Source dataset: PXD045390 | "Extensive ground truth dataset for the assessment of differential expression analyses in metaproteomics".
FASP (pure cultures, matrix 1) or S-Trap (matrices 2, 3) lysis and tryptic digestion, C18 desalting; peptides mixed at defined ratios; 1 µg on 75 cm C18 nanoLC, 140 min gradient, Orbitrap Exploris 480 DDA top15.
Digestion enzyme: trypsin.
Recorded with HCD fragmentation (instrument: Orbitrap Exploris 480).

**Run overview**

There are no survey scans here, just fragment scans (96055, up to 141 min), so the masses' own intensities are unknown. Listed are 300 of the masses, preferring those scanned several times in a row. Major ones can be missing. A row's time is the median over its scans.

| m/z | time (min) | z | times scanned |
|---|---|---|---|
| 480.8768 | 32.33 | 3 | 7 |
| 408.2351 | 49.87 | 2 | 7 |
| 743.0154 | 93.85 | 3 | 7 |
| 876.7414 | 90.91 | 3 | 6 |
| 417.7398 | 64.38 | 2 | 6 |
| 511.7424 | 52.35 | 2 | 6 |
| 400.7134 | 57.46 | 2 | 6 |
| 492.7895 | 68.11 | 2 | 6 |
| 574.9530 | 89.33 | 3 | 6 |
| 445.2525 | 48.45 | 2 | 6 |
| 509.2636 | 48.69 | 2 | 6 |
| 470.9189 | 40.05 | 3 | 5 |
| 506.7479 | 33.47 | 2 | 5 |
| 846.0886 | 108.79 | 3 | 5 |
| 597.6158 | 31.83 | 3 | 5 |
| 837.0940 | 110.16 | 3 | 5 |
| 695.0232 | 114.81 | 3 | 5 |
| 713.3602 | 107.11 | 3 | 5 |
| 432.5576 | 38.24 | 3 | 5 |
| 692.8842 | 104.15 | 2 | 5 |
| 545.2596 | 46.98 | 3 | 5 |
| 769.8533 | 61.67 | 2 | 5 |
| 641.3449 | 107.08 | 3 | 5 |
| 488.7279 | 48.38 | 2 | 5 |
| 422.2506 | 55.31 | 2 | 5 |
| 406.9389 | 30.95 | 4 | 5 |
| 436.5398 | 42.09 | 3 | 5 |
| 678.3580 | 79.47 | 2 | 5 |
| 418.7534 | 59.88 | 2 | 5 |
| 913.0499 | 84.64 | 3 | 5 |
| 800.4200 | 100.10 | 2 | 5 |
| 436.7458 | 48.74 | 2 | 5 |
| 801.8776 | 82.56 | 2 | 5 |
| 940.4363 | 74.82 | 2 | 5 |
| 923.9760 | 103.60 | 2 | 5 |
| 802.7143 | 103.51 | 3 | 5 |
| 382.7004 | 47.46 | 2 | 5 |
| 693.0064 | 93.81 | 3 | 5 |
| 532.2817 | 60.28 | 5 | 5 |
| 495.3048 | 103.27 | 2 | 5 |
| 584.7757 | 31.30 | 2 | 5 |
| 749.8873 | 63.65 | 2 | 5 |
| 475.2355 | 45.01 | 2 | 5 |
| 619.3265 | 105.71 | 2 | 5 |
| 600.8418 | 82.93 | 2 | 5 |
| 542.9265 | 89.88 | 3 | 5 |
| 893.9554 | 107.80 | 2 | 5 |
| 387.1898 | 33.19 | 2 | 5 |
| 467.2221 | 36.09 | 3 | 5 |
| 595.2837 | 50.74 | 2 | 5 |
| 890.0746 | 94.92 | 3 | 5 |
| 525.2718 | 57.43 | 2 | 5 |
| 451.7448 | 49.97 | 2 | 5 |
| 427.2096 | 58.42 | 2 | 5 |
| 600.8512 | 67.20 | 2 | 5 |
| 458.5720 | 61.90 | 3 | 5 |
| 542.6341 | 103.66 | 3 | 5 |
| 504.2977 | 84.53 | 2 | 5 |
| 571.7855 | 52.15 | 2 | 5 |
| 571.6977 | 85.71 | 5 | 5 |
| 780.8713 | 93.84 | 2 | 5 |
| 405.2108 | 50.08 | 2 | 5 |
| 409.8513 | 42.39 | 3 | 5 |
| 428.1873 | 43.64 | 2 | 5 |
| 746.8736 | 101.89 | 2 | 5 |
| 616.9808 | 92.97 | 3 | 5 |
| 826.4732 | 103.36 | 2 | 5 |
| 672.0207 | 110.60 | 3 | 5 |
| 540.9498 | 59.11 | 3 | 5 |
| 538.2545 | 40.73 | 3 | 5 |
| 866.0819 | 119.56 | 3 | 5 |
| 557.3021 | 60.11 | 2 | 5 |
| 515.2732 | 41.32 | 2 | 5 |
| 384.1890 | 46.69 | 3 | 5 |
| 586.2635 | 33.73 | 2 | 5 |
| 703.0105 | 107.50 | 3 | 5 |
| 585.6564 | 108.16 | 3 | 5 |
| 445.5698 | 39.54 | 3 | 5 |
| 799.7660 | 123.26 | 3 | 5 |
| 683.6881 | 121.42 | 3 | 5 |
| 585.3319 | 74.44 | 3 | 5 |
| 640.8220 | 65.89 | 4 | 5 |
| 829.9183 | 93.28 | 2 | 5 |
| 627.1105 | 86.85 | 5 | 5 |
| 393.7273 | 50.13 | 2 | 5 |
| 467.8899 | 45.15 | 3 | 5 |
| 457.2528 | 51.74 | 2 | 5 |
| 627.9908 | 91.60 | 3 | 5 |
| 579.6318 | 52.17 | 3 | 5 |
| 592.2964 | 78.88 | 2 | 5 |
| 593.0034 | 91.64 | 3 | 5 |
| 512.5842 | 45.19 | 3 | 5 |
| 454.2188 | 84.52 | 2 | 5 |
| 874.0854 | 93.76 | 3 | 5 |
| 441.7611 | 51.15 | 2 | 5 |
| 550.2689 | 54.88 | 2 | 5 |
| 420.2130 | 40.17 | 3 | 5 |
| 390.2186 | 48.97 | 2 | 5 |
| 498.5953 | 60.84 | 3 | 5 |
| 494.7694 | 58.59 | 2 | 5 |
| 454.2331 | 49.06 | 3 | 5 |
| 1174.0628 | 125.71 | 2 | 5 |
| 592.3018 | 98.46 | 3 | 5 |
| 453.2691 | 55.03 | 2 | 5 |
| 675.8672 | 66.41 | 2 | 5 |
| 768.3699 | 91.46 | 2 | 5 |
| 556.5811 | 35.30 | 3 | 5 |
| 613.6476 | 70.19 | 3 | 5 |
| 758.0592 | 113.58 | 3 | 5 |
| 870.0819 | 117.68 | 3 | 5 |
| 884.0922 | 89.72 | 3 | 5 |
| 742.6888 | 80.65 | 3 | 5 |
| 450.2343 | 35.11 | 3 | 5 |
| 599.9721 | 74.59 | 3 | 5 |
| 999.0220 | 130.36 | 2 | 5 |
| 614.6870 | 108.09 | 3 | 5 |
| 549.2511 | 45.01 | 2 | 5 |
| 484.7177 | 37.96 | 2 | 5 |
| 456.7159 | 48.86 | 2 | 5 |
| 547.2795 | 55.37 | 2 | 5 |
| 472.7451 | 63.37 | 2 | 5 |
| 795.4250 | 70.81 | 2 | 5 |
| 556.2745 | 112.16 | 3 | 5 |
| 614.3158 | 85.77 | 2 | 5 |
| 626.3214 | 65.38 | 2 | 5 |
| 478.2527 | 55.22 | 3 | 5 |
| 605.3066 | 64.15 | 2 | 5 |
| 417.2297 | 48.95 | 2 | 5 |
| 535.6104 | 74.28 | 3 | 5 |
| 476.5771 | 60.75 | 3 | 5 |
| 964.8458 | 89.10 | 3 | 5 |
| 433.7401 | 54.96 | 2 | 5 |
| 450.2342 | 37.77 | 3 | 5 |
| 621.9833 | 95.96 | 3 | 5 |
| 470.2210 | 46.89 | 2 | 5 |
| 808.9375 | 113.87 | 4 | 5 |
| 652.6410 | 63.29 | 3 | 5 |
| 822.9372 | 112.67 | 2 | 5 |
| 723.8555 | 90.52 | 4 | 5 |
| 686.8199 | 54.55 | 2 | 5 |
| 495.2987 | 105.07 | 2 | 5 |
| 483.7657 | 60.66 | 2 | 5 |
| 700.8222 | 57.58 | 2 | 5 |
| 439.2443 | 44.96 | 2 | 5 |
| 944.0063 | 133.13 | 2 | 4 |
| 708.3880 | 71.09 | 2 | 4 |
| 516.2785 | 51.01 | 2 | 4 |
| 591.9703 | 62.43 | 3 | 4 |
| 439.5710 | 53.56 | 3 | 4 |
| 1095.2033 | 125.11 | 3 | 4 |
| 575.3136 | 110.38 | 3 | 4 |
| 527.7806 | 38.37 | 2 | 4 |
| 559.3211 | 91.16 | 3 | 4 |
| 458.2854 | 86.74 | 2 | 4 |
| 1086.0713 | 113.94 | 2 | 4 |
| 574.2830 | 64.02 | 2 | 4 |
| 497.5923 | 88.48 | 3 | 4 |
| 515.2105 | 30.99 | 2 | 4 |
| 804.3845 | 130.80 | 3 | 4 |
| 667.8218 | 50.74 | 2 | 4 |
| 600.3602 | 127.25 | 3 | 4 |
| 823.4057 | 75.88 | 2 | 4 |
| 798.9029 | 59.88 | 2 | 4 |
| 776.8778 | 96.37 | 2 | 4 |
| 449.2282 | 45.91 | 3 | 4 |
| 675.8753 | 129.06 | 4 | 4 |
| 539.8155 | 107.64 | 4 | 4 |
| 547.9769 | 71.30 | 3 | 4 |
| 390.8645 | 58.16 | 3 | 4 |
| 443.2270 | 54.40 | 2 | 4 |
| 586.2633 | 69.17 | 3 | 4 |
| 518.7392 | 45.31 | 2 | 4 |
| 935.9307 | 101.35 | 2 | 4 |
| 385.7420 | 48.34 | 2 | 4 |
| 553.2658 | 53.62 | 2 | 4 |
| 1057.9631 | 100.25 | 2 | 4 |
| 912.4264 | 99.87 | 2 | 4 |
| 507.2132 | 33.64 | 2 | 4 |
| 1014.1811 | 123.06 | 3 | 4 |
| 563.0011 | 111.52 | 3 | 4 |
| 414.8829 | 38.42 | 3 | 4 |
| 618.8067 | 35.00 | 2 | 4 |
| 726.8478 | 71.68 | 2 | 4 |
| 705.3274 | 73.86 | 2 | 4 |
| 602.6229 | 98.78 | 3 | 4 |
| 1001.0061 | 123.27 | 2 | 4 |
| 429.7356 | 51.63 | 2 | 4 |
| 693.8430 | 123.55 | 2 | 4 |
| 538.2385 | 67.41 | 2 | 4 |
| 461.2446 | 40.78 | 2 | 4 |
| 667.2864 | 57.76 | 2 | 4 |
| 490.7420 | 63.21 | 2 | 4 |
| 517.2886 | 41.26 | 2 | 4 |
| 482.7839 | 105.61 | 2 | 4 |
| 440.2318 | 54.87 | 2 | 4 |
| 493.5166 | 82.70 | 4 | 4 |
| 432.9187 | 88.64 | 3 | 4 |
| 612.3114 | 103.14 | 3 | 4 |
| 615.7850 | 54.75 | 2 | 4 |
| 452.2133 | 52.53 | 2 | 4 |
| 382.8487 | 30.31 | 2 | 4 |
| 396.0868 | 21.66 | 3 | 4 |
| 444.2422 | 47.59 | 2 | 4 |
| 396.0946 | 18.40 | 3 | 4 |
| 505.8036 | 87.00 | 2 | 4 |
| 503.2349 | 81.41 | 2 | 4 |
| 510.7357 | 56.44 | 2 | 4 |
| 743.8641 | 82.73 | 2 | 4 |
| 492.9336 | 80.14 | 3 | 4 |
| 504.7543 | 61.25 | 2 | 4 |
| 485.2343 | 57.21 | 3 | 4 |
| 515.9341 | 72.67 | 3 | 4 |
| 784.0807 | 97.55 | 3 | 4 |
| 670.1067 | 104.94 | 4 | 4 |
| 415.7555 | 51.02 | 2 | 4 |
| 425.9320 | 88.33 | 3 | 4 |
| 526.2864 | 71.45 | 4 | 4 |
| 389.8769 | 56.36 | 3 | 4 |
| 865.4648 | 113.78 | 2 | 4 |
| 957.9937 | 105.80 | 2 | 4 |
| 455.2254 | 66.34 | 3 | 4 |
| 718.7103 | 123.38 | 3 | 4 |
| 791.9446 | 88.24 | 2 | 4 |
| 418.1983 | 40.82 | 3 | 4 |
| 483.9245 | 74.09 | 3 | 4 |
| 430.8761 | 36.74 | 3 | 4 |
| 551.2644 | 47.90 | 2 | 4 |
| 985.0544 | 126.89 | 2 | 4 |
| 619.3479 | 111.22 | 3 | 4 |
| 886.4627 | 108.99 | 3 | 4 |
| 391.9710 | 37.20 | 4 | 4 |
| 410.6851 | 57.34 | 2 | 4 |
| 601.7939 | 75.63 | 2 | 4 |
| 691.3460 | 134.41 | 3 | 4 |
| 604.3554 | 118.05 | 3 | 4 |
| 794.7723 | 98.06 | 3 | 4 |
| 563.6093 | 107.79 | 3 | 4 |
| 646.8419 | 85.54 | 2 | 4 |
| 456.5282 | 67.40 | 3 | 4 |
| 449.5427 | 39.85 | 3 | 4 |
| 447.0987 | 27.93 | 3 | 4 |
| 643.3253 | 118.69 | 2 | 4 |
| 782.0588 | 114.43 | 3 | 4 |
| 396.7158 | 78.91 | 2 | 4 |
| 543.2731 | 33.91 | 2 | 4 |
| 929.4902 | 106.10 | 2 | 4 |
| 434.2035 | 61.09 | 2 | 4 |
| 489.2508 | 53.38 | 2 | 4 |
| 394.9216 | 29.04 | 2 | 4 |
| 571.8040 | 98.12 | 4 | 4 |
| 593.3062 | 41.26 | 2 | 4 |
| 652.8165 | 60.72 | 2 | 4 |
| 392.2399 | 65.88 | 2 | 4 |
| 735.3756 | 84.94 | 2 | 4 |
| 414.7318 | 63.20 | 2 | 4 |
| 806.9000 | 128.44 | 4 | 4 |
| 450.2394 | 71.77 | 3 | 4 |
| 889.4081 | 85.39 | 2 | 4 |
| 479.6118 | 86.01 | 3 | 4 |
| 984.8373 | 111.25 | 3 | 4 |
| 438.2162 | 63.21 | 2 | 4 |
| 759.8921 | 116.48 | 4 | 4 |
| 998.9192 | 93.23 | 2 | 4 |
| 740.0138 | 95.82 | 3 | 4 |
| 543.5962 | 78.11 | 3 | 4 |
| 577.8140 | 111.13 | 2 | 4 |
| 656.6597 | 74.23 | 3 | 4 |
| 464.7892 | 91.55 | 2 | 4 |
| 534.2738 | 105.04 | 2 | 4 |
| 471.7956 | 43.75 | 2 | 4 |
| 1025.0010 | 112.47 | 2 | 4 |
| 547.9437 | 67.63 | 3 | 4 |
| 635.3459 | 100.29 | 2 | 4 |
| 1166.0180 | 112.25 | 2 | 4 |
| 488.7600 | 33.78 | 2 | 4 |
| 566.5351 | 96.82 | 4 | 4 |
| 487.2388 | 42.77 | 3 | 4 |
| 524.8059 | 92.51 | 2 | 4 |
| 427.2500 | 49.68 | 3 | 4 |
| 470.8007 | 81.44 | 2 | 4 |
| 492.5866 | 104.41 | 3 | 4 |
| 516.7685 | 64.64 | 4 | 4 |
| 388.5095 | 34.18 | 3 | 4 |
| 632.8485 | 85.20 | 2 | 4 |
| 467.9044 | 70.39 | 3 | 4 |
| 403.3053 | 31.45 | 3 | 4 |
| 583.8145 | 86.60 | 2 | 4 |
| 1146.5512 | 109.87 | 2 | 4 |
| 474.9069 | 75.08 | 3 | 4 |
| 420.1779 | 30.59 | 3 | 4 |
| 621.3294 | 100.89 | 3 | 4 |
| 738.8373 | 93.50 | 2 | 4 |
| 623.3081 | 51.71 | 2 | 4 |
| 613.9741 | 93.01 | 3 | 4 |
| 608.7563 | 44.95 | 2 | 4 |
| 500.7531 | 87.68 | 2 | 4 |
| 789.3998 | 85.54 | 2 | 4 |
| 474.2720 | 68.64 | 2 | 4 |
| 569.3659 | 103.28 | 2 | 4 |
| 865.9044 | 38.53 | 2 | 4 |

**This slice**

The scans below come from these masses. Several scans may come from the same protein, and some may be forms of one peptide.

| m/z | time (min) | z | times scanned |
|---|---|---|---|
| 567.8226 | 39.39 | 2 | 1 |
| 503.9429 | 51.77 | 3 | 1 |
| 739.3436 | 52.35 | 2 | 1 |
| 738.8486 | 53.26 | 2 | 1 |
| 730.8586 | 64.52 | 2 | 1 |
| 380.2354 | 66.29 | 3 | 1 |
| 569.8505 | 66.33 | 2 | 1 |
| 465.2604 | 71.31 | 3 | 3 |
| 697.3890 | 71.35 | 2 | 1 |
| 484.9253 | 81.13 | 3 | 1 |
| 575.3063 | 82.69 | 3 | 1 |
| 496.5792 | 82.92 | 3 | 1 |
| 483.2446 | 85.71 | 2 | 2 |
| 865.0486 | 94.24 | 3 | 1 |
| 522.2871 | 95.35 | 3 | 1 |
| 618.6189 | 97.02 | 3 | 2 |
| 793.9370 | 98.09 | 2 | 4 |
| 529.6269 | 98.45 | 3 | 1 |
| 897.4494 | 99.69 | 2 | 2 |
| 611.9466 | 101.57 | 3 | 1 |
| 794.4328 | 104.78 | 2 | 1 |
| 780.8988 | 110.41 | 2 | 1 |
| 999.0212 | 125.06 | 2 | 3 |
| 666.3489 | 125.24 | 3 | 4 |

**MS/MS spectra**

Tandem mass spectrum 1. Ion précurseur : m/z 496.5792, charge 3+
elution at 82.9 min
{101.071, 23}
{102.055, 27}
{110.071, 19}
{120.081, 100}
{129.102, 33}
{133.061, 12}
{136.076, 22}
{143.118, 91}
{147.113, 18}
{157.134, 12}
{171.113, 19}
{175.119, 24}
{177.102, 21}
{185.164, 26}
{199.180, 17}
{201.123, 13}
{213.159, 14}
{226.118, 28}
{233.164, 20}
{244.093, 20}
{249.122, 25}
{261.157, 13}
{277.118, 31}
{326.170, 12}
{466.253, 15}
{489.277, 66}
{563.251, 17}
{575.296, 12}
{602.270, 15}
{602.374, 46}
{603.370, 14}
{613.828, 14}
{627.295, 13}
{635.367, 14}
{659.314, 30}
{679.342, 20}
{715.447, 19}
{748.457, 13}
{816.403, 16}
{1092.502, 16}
Labelled peaks:
y(1) +R	175.119
y(5)	679.342
y(6) +H	816.403
y(8) +EF	1092.502
y(10) 2+ +PQ	659.314
b(2) +GI	171.113
y(9)-NH3 2+	602.270
a(2)	143.118
imm. Q	101.071
imm. E	102.055
imm. H	110.071
imm. F	120.081
Interpretation: GIPQEFHEDIFR [fairly high]
From: Sensor protein FixL (RL0675, Q1MLI4, Rhizobium johnstonii)

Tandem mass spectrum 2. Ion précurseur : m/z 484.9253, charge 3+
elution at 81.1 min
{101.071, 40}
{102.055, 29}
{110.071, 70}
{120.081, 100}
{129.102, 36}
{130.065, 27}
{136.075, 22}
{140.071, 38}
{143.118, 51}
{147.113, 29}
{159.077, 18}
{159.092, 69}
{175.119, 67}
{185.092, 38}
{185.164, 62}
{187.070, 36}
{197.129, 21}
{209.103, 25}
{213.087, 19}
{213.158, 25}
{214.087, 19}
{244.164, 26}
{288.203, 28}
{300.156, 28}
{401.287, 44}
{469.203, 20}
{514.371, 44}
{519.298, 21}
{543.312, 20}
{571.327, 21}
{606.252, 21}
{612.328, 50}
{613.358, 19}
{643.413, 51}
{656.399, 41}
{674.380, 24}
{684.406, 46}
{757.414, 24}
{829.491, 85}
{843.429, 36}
Labelled peaks:
y(1) +R	175.119
y(2) +L	288.203
y(3) +L	401.287
y(4) +I	514.371
y(5) +E	643.413
y(6) +W	829.491
y(8) 2+ +AH	519.298
y(10) 2+ +GE	612.328
b(2)-NH3	213.087
b(5)-H2O	469.203
a(1)	101.071
internal-TG	159.077
internal-GE	187.070
internal-AH	209.103
imm. E	102.055
imm. H	110.071
imm. W	159.092
Interpretation: QTGEAHWEILLR [high]
From: Amidohydrolase (RL4288, Q1MBA7, Rhizobium johnstonii)

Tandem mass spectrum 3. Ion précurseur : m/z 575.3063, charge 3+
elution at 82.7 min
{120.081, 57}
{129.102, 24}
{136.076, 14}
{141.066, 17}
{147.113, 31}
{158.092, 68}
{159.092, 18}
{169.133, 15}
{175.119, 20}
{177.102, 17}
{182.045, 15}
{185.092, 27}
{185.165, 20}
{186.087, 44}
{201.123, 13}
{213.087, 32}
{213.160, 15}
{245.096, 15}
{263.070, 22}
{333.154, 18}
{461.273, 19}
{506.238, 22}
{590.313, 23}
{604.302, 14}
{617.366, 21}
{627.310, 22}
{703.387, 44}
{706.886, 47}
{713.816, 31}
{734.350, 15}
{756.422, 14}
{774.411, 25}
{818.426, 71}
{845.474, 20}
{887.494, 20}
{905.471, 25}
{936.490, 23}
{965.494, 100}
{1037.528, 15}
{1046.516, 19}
Labelled peaks:
y(1) +K	147.113
y(14) 2+	706.886
y(15) 2+ +V	756.422
b(2) +DP	213.087
y(1)-H2O	129.102
a(2)	185.092
imm. W	159.092
Interpretation: DPVGGWSGIDARPVAVK [low]
From: Oxidoreductase (RL3415, Q1MDS4, Rhizobium johnstonii), if the peptide is right
Likely also present: NAFDIEGLGSK [z=2] - b(2) 186.087, b(3) 333.154, y(5) 461.273, y(6) 590.313, y(8) 818.426, y(9) 965.494

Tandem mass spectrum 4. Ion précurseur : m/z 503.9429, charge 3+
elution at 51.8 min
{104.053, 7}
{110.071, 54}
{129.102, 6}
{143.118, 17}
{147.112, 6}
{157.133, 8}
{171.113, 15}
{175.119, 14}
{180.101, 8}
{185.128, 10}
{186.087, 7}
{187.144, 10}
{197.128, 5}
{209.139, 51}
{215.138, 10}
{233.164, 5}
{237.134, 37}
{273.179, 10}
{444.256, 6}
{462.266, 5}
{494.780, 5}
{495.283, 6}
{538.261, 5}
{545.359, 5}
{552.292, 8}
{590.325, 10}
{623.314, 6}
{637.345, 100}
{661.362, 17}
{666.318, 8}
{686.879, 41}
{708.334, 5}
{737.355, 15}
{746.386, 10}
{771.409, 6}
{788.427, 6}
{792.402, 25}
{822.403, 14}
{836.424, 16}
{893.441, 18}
Labelled peaks:
y(1) +R	175.119
y(4) 2+ +TIR	273.179
y(8) 2+	444.256
y(10) 2+ +SE	552.292
y(12) 2+ +GL	637.345
y(13) 2+ +V	686.879
b(2) +HV	237.134
b(6)	623.314
y(7)-NH3	771.409
a(2)	209.139
internal-GL-CO	143.118
internal-GL	171.113
imm. H	110.071
Interpretation: HVGLSEVGADTIRR [high]
From: Oxidoreductase (RL3415, Q1MDS4, Rhizobium johnstonii)
Likely also present: LTMAQVSTR [z=2] - b(2) 215.138, y(4) 462.266, y(5) 590.325, y(6) 661.362, y(7) 792.402

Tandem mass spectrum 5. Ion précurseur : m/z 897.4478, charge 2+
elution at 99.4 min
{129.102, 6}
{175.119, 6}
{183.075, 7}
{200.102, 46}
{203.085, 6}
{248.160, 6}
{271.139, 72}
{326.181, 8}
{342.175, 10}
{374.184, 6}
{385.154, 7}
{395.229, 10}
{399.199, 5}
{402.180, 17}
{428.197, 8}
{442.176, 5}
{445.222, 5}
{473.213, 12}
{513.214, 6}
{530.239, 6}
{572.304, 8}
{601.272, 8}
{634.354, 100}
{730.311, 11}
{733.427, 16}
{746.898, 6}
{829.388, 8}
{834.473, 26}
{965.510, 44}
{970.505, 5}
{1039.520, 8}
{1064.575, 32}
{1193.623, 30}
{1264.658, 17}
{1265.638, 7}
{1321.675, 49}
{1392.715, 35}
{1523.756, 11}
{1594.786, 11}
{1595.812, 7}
Labelled peaks:
y(2) +TK	248.160
y(3) +F	395.229
y(6) +PAA	634.354
y(7) +V	733.427
y(8) +T	834.473
y(9) +M	965.510
y(10) +V	1064.575
y(11) +E	1193.623
y(12) +A	1264.658
y(13) +G	1321.675
y(14) +A	1392.715
y(15) +M	1523.756
y(16) +A	1594.786
b(2) +AQ	200.102
b(3) +A	271.139
b(4) +M	402.180
b(5) +A	473.213
b(6) +G	530.239
b(7) +A	601.272
b(8) +E	730.311
b(9) +V	829.388
y(1)-H2O	129.102
b(2)-NH3	183.075
b(4)-NH3	385.154
b(6)-NH3	513.214
a(4)	374.184
a(5)	445.222
internal-AM	203.085
Interpretation: AQAMAGAEVMTVPAAFTK [high]
From: Amidohydrolase (RL4288, Q1MBA7, Rhizobium johnstonii)

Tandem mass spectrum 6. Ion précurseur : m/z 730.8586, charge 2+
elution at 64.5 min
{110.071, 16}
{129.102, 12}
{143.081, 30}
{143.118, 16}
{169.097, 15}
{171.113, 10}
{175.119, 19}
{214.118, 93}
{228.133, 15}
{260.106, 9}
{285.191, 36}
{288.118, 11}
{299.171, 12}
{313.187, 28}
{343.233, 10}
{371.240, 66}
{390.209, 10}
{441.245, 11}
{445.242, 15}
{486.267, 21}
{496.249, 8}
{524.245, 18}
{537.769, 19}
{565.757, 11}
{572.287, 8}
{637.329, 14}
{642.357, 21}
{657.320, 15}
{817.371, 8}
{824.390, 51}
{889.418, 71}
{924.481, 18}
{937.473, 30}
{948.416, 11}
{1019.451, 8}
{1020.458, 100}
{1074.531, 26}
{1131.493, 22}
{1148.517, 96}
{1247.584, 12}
Labelled peaks:
y(1) +R	175.119
y(3) +PV	371.240
y(4) +D	486.267
y(6) +GV	642.357
y(8) +C(+57.02)S	889.418
y(9) +M	1020.458
y(10) +Q	1148.517
y(11) +V	1247.584
b(2) +AA	143.081
b(3) +A	214.118
b(4) +V	313.187
b(5) +Q	441.245
b(6) +M	572.287
y(10)-NH3	1131.493
y(10)-H2O 2+	565.757
a(4)	285.191
internal-AV-CO	143.118
internal-AV	171.113
internal-VQ	228.133
internal-QM	260.106
internal-AVQ	299.171
Interpretation: AAAVQMC(+57.02)SGVDPVR [fairly high]
From: Amidohydrolase (RL4288, Q1MBA7, Rhizobium johnstonii)

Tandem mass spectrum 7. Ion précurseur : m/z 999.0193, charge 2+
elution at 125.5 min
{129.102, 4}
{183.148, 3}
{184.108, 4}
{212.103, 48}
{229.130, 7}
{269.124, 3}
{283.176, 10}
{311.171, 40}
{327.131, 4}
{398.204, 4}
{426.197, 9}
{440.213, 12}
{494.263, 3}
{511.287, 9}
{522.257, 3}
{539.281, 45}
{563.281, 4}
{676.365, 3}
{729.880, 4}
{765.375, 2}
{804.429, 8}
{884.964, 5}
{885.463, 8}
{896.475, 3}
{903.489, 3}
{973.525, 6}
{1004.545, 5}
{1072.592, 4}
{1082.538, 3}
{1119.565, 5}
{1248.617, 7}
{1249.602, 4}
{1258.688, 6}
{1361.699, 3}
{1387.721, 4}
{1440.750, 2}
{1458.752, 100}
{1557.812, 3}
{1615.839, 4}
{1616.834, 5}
Labelled peaks:
y(5)	563.281
y(6) +I	676.365
y(8) +GA	804.429
y(9) +V	903.489
y(10) +T	1004.545
y(11) +D	1119.565
y(12) +E	1248.617
y(13) +I	1361.699
y(14) +P	1458.752
y(14) 2+	729.880
y(15) +V	1557.812
y(17) 2+ +PN	884.964
b(4)	440.213
b(5) +V	539.281
y(1)-H2O	129.102
y(10)-NH3 2+	494.263
y(14)-H2O	1440.750
b(5)-NH3	522.257
a(5)	511.287
internal-PNV	311.171
internal-DPN	327.131
internal-DPNV	426.197
y(17) 2+ iso1	885.463
Interpretation: LDPNVPIEDTVGAIADMVK [high]
From: Oxidoreductase (RL3415, Q1MDS4, Rhizobium johnstonii)
Likely also present: NPGIDLEWVTLEENVLR [z=2] - b(2) 212.103, b(3) 269.124, y(8) 973.525, y(9) 1072.592, y(11) 1387.721, y(13) 1615.839

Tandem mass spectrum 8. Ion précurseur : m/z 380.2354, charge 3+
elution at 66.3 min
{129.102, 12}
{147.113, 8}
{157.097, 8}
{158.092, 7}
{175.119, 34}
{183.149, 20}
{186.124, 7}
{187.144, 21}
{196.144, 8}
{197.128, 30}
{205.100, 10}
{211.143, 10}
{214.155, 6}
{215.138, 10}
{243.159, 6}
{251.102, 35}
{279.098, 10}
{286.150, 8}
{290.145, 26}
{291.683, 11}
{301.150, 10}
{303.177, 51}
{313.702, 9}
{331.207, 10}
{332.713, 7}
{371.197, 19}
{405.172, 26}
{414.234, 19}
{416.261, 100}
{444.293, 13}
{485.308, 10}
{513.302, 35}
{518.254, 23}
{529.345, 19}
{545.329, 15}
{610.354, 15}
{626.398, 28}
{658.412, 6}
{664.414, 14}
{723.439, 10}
Labelled peaks:
y(1) +R	175.119
y(3) +GA	303.177
y(4) +I	416.261
y(5) +I	529.345
y(6) +P	626.398
y(6) 2+	313.702
b(2) +GK	186.124
b(3) +D	301.150
b(4) +I	414.234
b(5) +V	513.302
b(6) +P	610.354
b(7) +I	723.439
y(1)-NH3	158.092
y(3)-NH3	286.150
a(5)	485.308
internal-PI-CO	183.149
internal-VP	197.128
internal-PI	211.143
Interpretation: GKDIVPIIGAR [high]
From: Oxidoreductase (RL3415, Q1MDS4, Rhizobium johnstonii)

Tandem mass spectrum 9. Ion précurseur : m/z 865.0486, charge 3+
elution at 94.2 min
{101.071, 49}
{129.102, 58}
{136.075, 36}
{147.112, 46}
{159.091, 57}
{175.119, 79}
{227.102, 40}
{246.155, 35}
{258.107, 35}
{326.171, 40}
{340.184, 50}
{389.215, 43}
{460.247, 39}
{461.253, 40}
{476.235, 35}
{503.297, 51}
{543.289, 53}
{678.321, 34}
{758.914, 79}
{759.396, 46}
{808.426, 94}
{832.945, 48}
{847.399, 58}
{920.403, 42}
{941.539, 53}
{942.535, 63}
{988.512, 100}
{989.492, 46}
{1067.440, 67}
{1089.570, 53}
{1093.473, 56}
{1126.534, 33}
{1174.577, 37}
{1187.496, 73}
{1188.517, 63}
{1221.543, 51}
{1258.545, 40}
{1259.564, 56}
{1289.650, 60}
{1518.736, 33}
Labelled peaks: -
Interpretation: none found

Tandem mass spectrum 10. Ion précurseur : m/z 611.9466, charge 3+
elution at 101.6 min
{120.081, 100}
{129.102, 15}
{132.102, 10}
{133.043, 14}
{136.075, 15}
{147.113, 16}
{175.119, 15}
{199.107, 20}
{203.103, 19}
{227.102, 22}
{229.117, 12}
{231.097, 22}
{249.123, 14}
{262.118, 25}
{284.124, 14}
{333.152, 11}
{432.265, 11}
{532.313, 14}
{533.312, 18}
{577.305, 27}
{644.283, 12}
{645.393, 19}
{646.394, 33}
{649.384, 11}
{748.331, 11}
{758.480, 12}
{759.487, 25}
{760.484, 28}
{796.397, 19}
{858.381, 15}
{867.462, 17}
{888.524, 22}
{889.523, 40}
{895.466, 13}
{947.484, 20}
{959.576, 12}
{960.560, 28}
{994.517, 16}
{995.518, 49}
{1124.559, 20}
Labelled peaks:
y(1) +R	175.119
y(6)	748.331
b(5)	644.283
b(7) +VD	858.381
imm. F	120.081
Interpretation: IHMFDVDLDNGESWR [fairly high]
From: Amidohydrolase (RL4288, Q1MBA7, Rhizobium johnstonii)

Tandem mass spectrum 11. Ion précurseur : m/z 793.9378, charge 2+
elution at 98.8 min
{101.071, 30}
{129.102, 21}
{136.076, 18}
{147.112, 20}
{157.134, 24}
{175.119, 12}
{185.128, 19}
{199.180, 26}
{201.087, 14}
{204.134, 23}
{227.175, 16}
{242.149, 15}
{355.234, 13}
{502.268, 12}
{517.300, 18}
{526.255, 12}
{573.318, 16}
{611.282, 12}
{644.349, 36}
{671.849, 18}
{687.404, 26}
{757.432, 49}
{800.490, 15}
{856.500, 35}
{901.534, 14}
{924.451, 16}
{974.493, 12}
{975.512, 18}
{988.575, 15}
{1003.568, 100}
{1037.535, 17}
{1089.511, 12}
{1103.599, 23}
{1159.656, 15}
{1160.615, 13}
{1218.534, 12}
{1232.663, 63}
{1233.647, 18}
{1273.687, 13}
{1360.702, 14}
Labelled peaks:
y(1) +R	175.119
y(5)	502.268
y(7) +AA	644.349
y(8) +I	757.432
y(9) +V	856.500
y(10) +F	1003.568
y(12) +GV	1159.656
y(13) +N	1273.687
b(2) +AI	185.128
a(2)	157.134
imm. Q	101.071
Interpretation: AIENGVFVIAAAQAGR [high]
From: Amidohydrolase (RL4288, Q1MBA7, Rhizobium johnstonii)
Likely also present: LLQEDSTLAVADLAK [z=2] - y(1) 147.112, b(2) 227.175, b(3) 355.234, y(5) 517.300, y(7) 687.404, y(8) 800.490, y(9) 901.534, y(11) 1103.599, y(13) 1360.702

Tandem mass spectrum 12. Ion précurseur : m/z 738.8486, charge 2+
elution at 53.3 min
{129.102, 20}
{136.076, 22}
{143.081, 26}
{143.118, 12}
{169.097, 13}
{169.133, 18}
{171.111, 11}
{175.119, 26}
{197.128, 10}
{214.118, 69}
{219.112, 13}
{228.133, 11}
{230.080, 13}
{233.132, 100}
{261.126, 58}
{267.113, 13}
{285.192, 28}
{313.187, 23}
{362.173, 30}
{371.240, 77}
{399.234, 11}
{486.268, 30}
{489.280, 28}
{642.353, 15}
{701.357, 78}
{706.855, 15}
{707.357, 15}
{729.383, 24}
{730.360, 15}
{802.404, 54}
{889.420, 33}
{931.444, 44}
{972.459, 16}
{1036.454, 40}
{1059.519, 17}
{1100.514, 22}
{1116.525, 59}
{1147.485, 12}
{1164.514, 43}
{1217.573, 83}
Relative to scan 6, the neutral mass is about 15.98 Da heavier. Shared peaks include scan 6's b(2), b(3), b(4), y(1), y(3), y(4), y(6) and y(8). Moved by the same mass: that scan's y(9) to 1036.454, y(10) to 1164.514.
Labelled peaks:
y(1) +R	175.119
y(3) +PV	371.240
y(4) +D	486.268
y(6) +GV	642.353
y(7) +S	729.383
y(8) +C(+57.02)	889.420
y(9) +M(+15.99)	1036.454
y(10) +Q	1164.514
b(2) +AA	143.081
b(3) +A	214.118
b(4) +V	313.187
y(9)-CH4SO	972.459
y(10)-CH4SO	1100.514
y(10)-NH3	1147.485
a(4)	285.192
precursor-CH4SO 2+	706.855
precursor-CH4SO 2+ iso1	707.357
Interpretation: AAAVQM(+15.99)C(+57.02)SGVDPVR [high]
From: Amidohydrolase (RL4288, Q1MBA7, Rhizobium johnstonii)
Likely also present: M(+15.99)ITGQETPDGGSIR [z=2] - b(2) 261.126, b(3) 362.173, y(5) 489.280, y(7) 701.357, y(8) 802.404, y(9) 931.444, y(11) 1116.525, y(12) 1217.573

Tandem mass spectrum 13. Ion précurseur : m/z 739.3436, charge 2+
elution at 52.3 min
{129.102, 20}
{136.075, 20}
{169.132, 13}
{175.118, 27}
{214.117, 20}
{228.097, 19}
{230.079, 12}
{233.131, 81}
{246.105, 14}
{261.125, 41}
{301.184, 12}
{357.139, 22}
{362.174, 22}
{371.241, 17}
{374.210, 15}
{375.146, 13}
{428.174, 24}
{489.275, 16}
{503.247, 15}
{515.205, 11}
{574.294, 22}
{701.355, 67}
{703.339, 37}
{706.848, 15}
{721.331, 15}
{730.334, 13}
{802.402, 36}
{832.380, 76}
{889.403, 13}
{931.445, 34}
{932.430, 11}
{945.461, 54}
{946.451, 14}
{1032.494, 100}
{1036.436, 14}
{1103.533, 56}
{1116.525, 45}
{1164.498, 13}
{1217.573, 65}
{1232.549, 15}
Labelled peaks:
y(1) +R	175.118
y(3) +QA	374.210
y(5) +AE	574.294
y(6) +E	703.339
y(7) +E	832.380
y(8) +L	945.461
y(9) +S	1032.494
y(10) +A	1103.533
b(3) +SGT	246.105
b(4) +E	375.146
b(3)-H2O	228.097
b(4)-H2O	357.139
b(5)-H2O	428.174
b(6)-H2O	515.205
precursor-H2O 2+	730.334
Interpretation: SGTEASLEEAEQAR [fairly high]

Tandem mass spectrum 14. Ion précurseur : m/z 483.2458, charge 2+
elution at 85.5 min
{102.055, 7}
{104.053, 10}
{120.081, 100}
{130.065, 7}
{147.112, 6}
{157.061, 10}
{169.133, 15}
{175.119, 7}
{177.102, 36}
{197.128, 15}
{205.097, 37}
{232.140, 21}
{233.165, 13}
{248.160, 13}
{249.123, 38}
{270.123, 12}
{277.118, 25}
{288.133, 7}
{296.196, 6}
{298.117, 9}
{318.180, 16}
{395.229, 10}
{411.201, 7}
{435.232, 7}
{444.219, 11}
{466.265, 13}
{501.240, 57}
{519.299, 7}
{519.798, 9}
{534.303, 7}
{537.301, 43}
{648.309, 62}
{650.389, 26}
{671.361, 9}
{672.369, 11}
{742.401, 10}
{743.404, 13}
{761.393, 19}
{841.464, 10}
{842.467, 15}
Labelled peaks:
y(1) +R	175.119
y(2) +G	232.140
y(4) +PD	444.219
y(5) +G	501.240
y(6) +F	648.309
y(7) +L	761.393
b(2) +GF	205.097
b(3) +L	318.180
a(2)	177.102
imm. F	120.081
Interpretation: GFLFGPDGR [fairly high]
From: Amidohydrolase (RL4288, Q1MBA7, Rhizobium johnstonii)
Likely also present: FEMPVVAHVYPR [z=3] - b(2) 277.118, y(3) 435.232, y(4) 534.303, y(5) 671.361, y(6) 742.401, y(7) 841.464

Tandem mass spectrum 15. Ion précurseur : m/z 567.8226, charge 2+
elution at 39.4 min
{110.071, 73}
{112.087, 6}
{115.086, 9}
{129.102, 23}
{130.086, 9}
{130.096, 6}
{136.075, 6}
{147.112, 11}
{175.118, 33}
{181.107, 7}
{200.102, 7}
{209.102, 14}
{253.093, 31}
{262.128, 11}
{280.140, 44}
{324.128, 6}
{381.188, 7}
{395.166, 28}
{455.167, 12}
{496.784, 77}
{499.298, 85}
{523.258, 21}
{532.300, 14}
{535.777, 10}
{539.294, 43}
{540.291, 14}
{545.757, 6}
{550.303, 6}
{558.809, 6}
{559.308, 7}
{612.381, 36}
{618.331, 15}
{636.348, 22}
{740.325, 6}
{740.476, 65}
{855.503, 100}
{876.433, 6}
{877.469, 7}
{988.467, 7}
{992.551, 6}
Labelled peaks:
y(1) +R	175.118
y(4) +PNL	499.298
y(5) +I	612.381
y(6) +K	740.476
y(7) +D	855.503
y(8) 2+ +H	496.784
y(9) 2+ +A	532.300
b(3) +AAH	280.140
b(4) +D	395.166
b(5) +K	523.258
b(6) +I	636.348
b(3)-H2O	262.128
b(6)-H2O	618.331
a(2)	115.086
precursor-NH3 2+	559.308
internal-AH-CO	181.107
internal-AH	209.102
internal-HD	253.093
internal-AHD	324.128
internal-HDK	381.188
imm. H	110.071
imm. R-NH3	112.087
Interpretation: AAHDKIPNLR [high]
From: Amidohydrolase (RL4288, Q1MBA7, Rhizobium johnstonii)

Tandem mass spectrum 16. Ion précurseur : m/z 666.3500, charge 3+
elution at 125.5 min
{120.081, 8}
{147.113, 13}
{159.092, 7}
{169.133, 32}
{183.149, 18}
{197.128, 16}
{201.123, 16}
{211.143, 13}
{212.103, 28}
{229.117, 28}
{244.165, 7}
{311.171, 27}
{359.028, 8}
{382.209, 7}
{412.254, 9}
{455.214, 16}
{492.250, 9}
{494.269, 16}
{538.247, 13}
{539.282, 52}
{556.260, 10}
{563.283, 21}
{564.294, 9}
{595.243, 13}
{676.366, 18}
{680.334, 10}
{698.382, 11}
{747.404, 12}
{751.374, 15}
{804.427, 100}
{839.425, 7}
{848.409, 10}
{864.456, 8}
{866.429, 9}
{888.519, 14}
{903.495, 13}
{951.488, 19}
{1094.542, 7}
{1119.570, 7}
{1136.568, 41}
The same neutral mass as scan 7, in a different charge state and at about the same time. The peaks in common include that scan's b(5), y(5), y(6), y(8), y(9) and y(11).
Labelled peaks:
y(1) +K	147.113
y(4) +DMV	492.250
y(5) +A	563.283
y(6) +I	676.366
y(7) +A	747.404
y(8) +G	804.427
y(9) +V	903.495
y(11) +DT	1119.570
b(2) +LD	229.117
b(5) +PNV	539.282
b(10)	1094.542
y(10)-NH3 2+	494.269
a(2)	201.123
internal-VP-CO	169.133
internal-PI-CO	183.149
internal-VP	197.128
internal-PI	211.143
internal-PN	212.103
internal-PNV	311.171
internal-PIED	455.214
internal-PIEDT	556.260
Interpretation: LDPNVPIEDTVGAIADMVK [high]
From: Oxidoreductase (RL3415, Q1MDS4, Rhizobium johnstonii)

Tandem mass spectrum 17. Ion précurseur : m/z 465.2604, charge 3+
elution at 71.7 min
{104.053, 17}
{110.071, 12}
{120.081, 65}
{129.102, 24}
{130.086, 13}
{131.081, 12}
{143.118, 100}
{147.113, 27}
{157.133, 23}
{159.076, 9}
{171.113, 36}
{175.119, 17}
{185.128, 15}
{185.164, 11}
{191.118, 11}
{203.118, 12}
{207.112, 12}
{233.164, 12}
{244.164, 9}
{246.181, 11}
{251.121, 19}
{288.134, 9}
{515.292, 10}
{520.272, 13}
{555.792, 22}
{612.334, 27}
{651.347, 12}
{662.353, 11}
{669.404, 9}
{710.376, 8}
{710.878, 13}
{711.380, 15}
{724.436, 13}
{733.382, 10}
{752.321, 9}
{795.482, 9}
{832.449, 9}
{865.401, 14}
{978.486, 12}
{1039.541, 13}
Labelled peaks:
y(1) +K	147.113
y(2) +V	246.181
y(6)	724.436
y(9) +DEA	1039.541
y(9) 2+	520.272
y(10) 2+ +A	555.792
y(11) 2+ +L	612.334
b(2) +AV	171.113
y(1)-H2O	129.102
y(1)-NH3	130.086
a(2)	143.118
internal-LA-CO	157.133
internal-LA	185.128
imm. H	110.071
Interpretation: AVLADEAHDIIVK [high]
From: Amidohydrolase (RL4288, Q1MBA7, Rhizobium johnstonii)

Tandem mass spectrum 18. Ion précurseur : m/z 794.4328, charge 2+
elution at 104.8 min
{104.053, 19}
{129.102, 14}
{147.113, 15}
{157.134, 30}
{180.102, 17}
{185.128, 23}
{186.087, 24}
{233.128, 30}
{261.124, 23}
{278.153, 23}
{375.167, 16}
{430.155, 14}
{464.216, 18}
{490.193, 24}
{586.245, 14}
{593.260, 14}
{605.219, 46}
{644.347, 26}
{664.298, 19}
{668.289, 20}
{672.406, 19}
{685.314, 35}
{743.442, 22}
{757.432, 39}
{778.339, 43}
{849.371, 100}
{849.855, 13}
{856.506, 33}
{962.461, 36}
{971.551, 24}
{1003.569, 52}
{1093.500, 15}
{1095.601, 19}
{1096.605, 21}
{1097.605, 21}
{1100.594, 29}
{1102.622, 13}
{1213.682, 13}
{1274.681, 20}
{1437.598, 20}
Against scan 11, this peptide measures about 0.99 Da heavier. Shared peaks include that scan's b(2), y(7), y(8), y(9) and y(10). Moved by the same mass: scan 11's y(13) to 1274.681.
Labelled peaks:
y(7)	644.347
y(8) +I	757.432
y(9) +V	856.506
y(10) +F	1003.569
y(13) +N(+0.98)GV	1274.681
b(2) +AI	185.128
a(2)	157.134
Interpretation: AIEN(+0.98)GVFVIAAAQAGR [fairly high]
From: Amidohydrolase (RL4288, Q1MBA7, Rhizobium johnstonii)

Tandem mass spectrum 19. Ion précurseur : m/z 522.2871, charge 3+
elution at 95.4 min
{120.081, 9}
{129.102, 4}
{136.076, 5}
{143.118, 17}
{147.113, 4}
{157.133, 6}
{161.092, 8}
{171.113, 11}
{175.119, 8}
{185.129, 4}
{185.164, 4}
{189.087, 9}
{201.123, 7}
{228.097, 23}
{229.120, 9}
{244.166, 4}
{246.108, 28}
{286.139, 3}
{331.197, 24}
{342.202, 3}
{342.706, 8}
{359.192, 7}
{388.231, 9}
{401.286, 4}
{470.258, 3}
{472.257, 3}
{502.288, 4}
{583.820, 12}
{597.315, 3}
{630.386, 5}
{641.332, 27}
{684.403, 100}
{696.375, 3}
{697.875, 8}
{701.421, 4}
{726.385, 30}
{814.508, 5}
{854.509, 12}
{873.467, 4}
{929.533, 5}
Labelled peaks:
y(1) +R	175.119
y(6) 2+	388.231
y(8) 2+ +ID	502.288
y(9) 2+ +Y	583.820
y(10) 2+ +D	641.332
y(11) 2+ +I	697.875
y(12) 2+ +G	726.385
b(2) +LG	171.113
a(2)	143.118
internal-GID	286.139
internal-IDI	342.202
imm. Y	136.076
Interpretation: LGIDYIDIYRPAR [high]
From: Oxidoreductase (RL3415, Q1MDS4, Rhizobium johnstonii)

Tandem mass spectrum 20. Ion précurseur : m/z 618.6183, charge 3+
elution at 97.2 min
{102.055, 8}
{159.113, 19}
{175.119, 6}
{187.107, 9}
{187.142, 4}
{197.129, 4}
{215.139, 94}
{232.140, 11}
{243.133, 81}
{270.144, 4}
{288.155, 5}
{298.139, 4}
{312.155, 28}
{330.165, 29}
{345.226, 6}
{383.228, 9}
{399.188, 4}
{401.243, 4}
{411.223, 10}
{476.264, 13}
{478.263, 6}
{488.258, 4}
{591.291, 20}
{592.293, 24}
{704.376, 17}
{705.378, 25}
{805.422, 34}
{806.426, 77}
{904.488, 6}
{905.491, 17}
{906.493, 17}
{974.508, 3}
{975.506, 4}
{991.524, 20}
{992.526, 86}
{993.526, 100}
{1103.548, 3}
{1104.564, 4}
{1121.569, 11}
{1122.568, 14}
Labelled peaks: -
Interpretation: no peptide assigned
Several fragments fit a peptide of similar m/z: LESVTLDMLGR [z=2] - y(1) 175.119, y(2) 232.140, b(2) 243.133, b(3) 330.165, y(3) 345.226, y(4) 476.264, y(5) 591.291, y(6) 704.376, y(7) 805.422, y(8) 904.488, y(9) 991.524

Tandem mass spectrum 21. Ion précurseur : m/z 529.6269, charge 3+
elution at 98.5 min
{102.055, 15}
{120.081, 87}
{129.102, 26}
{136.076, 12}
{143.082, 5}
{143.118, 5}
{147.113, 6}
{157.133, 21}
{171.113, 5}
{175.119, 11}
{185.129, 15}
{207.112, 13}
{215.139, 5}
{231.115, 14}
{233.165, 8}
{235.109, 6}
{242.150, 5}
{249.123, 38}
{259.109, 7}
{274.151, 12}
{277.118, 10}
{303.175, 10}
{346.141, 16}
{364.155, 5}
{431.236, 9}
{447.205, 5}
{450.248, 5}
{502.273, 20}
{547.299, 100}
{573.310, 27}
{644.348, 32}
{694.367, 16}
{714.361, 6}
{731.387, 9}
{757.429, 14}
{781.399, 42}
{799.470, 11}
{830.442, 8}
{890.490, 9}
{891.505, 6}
Same neutral mass as scan 11, at another charge and at about the same time. Recurring here: scan 11's b(2), y(1), y(5), y(7) and y(8).
Labelled peaks:
y(1) +R	175.119
y(3) +AG	303.175
y(4) +Q	431.236
y(5) +A	502.273
y(6) +A	573.310
y(7) +A	644.348
y(8) +I	757.429
b(2) +AI	185.129
b(8)	830.442
a(2)	157.133
imm. E	102.055
imm. F	120.081
Interpretation: AIENGVFVIAAAQAGR [high]
From: Amidohydrolase (RL4288, Q1MBA7, Rhizobium johnstonii)
Likely also present: EFSFPFRQ [z=2] - b(2) 277.118, y(3) 450.248, y(4) 547.299, y(5) 694.367, y(6) 781.399

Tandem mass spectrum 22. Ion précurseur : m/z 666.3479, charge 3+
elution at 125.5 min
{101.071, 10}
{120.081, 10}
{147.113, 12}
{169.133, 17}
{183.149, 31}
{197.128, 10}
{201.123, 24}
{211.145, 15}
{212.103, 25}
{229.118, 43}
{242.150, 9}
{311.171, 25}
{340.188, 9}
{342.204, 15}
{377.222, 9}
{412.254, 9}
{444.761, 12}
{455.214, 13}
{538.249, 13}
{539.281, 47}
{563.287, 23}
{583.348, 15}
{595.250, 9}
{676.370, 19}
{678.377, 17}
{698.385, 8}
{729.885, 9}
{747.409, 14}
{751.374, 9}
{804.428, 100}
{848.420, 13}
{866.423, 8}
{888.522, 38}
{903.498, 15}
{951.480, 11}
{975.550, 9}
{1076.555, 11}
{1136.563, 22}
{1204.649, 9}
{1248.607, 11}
The same neutral mass as scan 7, at another charge and at about the same time. Shared peaks include that scan's b(5), y(5), y(6), y(8), y(9), y(12) and y(14) 2+.
Labelled peaks:
y(1) +K	147.113
y(3) +MV	377.222
y(5) +AD	563.287
y(6) +I	676.370
y(7) +A	747.409
y(8) +G	804.428
y(9) +V	903.498
y(12) +EDT	1248.607
y(14) 2+ +PI	729.885
b(2) +LD	229.118
b(5) +PNV	539.281
a(2)	201.123
internal-VP-CO	169.133
internal-PI-CO	183.149
internal-VP	197.128
internal-PI	211.145
internal-PN	212.103
internal-GAI	242.150
internal-PNV	311.171
internal-PIE	340.188
internal-PIED	455.214
Interpretation: LDPNVPIEDTVGAIADMVK [high]
From: Oxidoreductase (RL3415, Q1MDS4, Rhizobium johnstonii)
Likely also present: VELLQPLGATSPIAAFLEK [z=3] - b(3) 342.204, b(5) 583.348, y(8) 888.522, y(9) 975.550

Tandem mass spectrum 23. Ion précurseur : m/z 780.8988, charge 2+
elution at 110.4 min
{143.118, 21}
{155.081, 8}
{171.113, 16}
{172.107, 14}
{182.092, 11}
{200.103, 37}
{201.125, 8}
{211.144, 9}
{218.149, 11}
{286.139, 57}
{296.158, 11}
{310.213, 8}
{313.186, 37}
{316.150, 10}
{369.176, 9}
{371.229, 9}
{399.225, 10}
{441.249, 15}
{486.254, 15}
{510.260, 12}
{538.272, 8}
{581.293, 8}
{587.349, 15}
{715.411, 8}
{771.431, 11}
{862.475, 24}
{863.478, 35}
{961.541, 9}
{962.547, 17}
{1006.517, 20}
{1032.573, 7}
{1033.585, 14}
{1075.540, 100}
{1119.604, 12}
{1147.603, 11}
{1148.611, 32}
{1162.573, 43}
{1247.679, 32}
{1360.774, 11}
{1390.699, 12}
Labelled peaks:
y(5)	587.349
y(9)	1075.540
y(9) 2+	538.272
y(10) +S	1162.573
b(2) +AV	171.113
b(3) +D	286.139
b(4) +L	399.225
b(5) +S	486.254
a(2)	143.118
a(4)	371.229
internal-DLS	316.150
Interpretation: AVDLSPEDFAVIER [fairly high]
From: Oxidoreductase (RL3415, Q1MDS4, Rhizobium johnstonii)
Likely also present: QAIVDAVFQGAAAVAK [z=2] - b(2) 200.103, y(2) 218.149, b(3) 313.186, y(8) 715.411, y(9) 862.475, y(10) 961.541, y(12) 1147.603

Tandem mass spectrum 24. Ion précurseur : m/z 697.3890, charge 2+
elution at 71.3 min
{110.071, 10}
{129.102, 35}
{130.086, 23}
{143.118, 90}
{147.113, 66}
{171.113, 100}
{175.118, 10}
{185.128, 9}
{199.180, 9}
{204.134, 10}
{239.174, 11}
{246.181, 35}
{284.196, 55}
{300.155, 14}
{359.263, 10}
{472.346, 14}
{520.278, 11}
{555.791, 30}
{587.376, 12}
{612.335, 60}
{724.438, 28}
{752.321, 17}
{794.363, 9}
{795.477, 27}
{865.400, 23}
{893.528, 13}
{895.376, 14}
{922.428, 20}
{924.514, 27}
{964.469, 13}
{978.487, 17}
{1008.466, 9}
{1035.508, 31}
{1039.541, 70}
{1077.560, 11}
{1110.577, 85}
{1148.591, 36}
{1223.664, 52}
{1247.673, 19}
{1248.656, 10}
The same neutral mass as scan 17, at another charge and at about the same time. The peaks in common include that scan's b(2), y(1), y(2), y(6), y(9), y(9) 2+, y(10) 2+ and y(11) 2+.
Labelled peaks:
y(1) +K	147.113
y(2) +V	246.181
y(3) +I	359.263
y(4) +I	472.346
y(5) +D	587.376
y(6) +H	724.438
y(7) +A	795.477
y(8) +E	924.514
y(9) +D	1039.541
y(9) 2+	520.278
y(10) +A	1110.577
y(10) 2+	555.791
y(11) +L	1223.664
y(11) 2+	612.335
b(2) +AV	171.113
b(3) +L	284.196
b(9)	922.428
b(10) +I	1035.508
b(11) +I	1148.591
b(12) +V	1247.673
y(1)-H2O	129.102
y(1)-NH3	130.086
a(2)	143.118
internal-LA	185.128
internal-LAD	300.155
imm. H	110.071
Interpretation: AVLADEAHDIIVK [high]
From: Amidohydrolase (RL4288, Q1MBA7, Rhizobium johnstonii)

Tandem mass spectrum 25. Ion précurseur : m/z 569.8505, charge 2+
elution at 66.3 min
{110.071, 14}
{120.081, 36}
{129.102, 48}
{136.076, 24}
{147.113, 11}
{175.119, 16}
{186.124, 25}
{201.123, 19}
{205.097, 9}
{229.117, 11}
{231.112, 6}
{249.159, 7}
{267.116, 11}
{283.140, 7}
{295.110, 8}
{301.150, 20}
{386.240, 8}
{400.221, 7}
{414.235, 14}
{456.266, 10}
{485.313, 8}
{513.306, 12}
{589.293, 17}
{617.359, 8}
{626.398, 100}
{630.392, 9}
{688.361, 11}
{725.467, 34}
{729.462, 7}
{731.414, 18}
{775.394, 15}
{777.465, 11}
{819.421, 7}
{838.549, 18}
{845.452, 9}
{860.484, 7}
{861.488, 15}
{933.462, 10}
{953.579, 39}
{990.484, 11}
Same neutral mass as scan 8, at another charge and at about the same time. Recurring here: scan 8's b(2), b(3), b(4), b(5), y(1) and y(6).
Labelled peaks:
y(1) +R	175.119
y(6)	626.398
y(7) +V	725.467
y(8) +I	838.549
y(9) +D	953.579
b(2) +GK	186.124
b(3) +D	301.150
b(4) +I	414.235
b(5) +V	513.306
b(3)-H2O	283.140
a(4)	386.240
internal-DI-CO	201.123
internal-DI	229.117
Interpretation: GKDIVPIIGAR [high]
From: Oxidoreductase (RL3415, Q1MDS4, Rhizobium johnstonii)
Likely also present: FGGTSVADLDR [z=2] - b(2) 205.097, y(5) 589.293, y(6) 688.361, y(7) 775.394, y(9) 933.462, y(10) 990.484

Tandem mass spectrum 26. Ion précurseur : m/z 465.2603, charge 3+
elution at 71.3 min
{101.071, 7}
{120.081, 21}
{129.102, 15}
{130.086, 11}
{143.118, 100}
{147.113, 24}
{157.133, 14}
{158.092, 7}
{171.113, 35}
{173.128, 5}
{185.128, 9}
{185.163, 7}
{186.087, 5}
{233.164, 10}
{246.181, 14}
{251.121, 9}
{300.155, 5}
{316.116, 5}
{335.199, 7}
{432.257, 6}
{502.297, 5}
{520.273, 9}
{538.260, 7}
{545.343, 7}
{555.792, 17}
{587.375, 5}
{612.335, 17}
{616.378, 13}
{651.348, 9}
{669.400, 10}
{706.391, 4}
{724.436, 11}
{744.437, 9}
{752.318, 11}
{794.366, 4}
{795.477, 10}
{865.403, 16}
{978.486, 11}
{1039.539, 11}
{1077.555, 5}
Same precursor as scan 17 and at about the same time. The peaks in common include that scan's b(2), y(1), y(2), y(6), y(9), y(9) 2+, y(10) 2+ and y(11) 2+.
Labelled peaks:
y(1) +K	147.113
y(2) +V	246.181
y(5) +DII	587.375
y(6) +H	724.436
y(7) +A	795.477
y(9) +DE	1039.539
y(9) 2+	520.273
y(10) 2+ +A	555.792
y(11) 2+ +L	612.335
b(2) +AV	171.113
y(1)-H2O	129.102
y(1)-NH3	130.086
a(2)	143.118
internal-LA-CO	157.133
internal-LA	185.128
internal-LAD	300.155
internal-ADE	316.116
Interpretation: AVLADEAHDIIVK [high]
From: Amidohydrolase (RL4288, Q1MBA7, Rhizobium johnstonii)

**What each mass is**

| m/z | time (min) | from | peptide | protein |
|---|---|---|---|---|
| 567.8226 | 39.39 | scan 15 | AAHDKIPNLR | Amidohydrolase (Q1MBA7) |
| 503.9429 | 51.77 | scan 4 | HVGLSEVGADTIRR | Oxidoreductase (Q1MDS4) |
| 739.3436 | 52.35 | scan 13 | SGTEASLEEAEQAR | - |
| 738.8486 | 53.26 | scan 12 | AAAVQM(+15.99)C(+57.02)SGVDPVR | Amidohydrolase (Q1MBA7) |
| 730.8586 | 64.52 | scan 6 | AAAVQMC(+57.02)SGVDPVR | Amidohydrolase (Q1MBA7) |
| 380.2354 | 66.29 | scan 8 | GKDIVPIIGAR | Oxidoreductase (Q1MDS4) |
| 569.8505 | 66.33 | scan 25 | GKDIVPIIGAR | Oxidoreductase (Q1MDS4) |
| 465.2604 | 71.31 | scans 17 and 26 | AVLADEAHDIIVK | Amidohydrolase (Q1MBA7) |
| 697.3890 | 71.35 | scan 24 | AVLADEAHDIIVK | Amidohydrolase (Q1MBA7) |
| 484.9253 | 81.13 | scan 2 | QTGEAHWEILLR | Amidohydrolase (Q1MBA7) |
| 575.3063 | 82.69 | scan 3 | DPVGGWSGIDARPVAVK (uncertain) | Oxidoreductase (Q1MDS4), if the peptide is right |
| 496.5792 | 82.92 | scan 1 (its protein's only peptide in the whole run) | GIPQEFHEDIFR | Sensor protein FixL (Q1MLI4) (rests on one peptide) |
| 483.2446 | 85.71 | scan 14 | GFLFGPDGR | Amidohydrolase (Q1MBA7) |
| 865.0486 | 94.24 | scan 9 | unknown | - |
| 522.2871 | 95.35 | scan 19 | LGIDYIDIYRPAR | Oxidoreductase (Q1MDS4) |
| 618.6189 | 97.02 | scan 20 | unknown | - |
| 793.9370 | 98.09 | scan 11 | AIENGVFVIAAAQAGR | Amidohydrolase (Q1MBA7) |
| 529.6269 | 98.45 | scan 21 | AIENGVFVIAAAQAGR | Amidohydrolase (Q1MBA7) |
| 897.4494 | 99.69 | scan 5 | AQAMAGAEVMTVPAAFTK | Amidohydrolase (Q1MBA7) |
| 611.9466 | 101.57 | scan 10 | IHMFDVDLDNGESWR | Amidohydrolase (Q1MBA7) |
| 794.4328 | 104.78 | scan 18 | AIEN(+0.98)GVFVIAAAQAGR | Amidohydrolase (Q1MBA7) |
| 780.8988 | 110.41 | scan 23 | AVDLSPEDFAVIER | Oxidoreductase (Q1MDS4) |
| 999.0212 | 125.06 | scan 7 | LDPNVPIEDTVGAIADMVK | Oxidoreductase (Q1MDS4) |
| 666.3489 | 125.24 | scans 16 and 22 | LDPNVPIEDTVGAIADMVK | Oxidoreductase (Q1MDS4) |

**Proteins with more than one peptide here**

- Scans 2, 5, 6, 10, 11, 12, 14, 15, 17, 18, 21, 24 and 26: 8 peptides of Amidohydrolase (RL4288, Q1MBA7, Rhizobium johnstonii). These scans cover residues 5-18, 56-68, 99-107, 115-129, 166-195, 198-213 and 256-265 of its 285 residues.
- Scans 4, 7, 8, 16, 19, 22, 23 and 25: 5 peptides of Oxidoreductase (RL3415, Q1MDS4, Rhizobium johnstonii). These scans cover residues 114-145, 151-164, 271-281 and 294-307 of its 331 residues. Scan 3 may belong here too.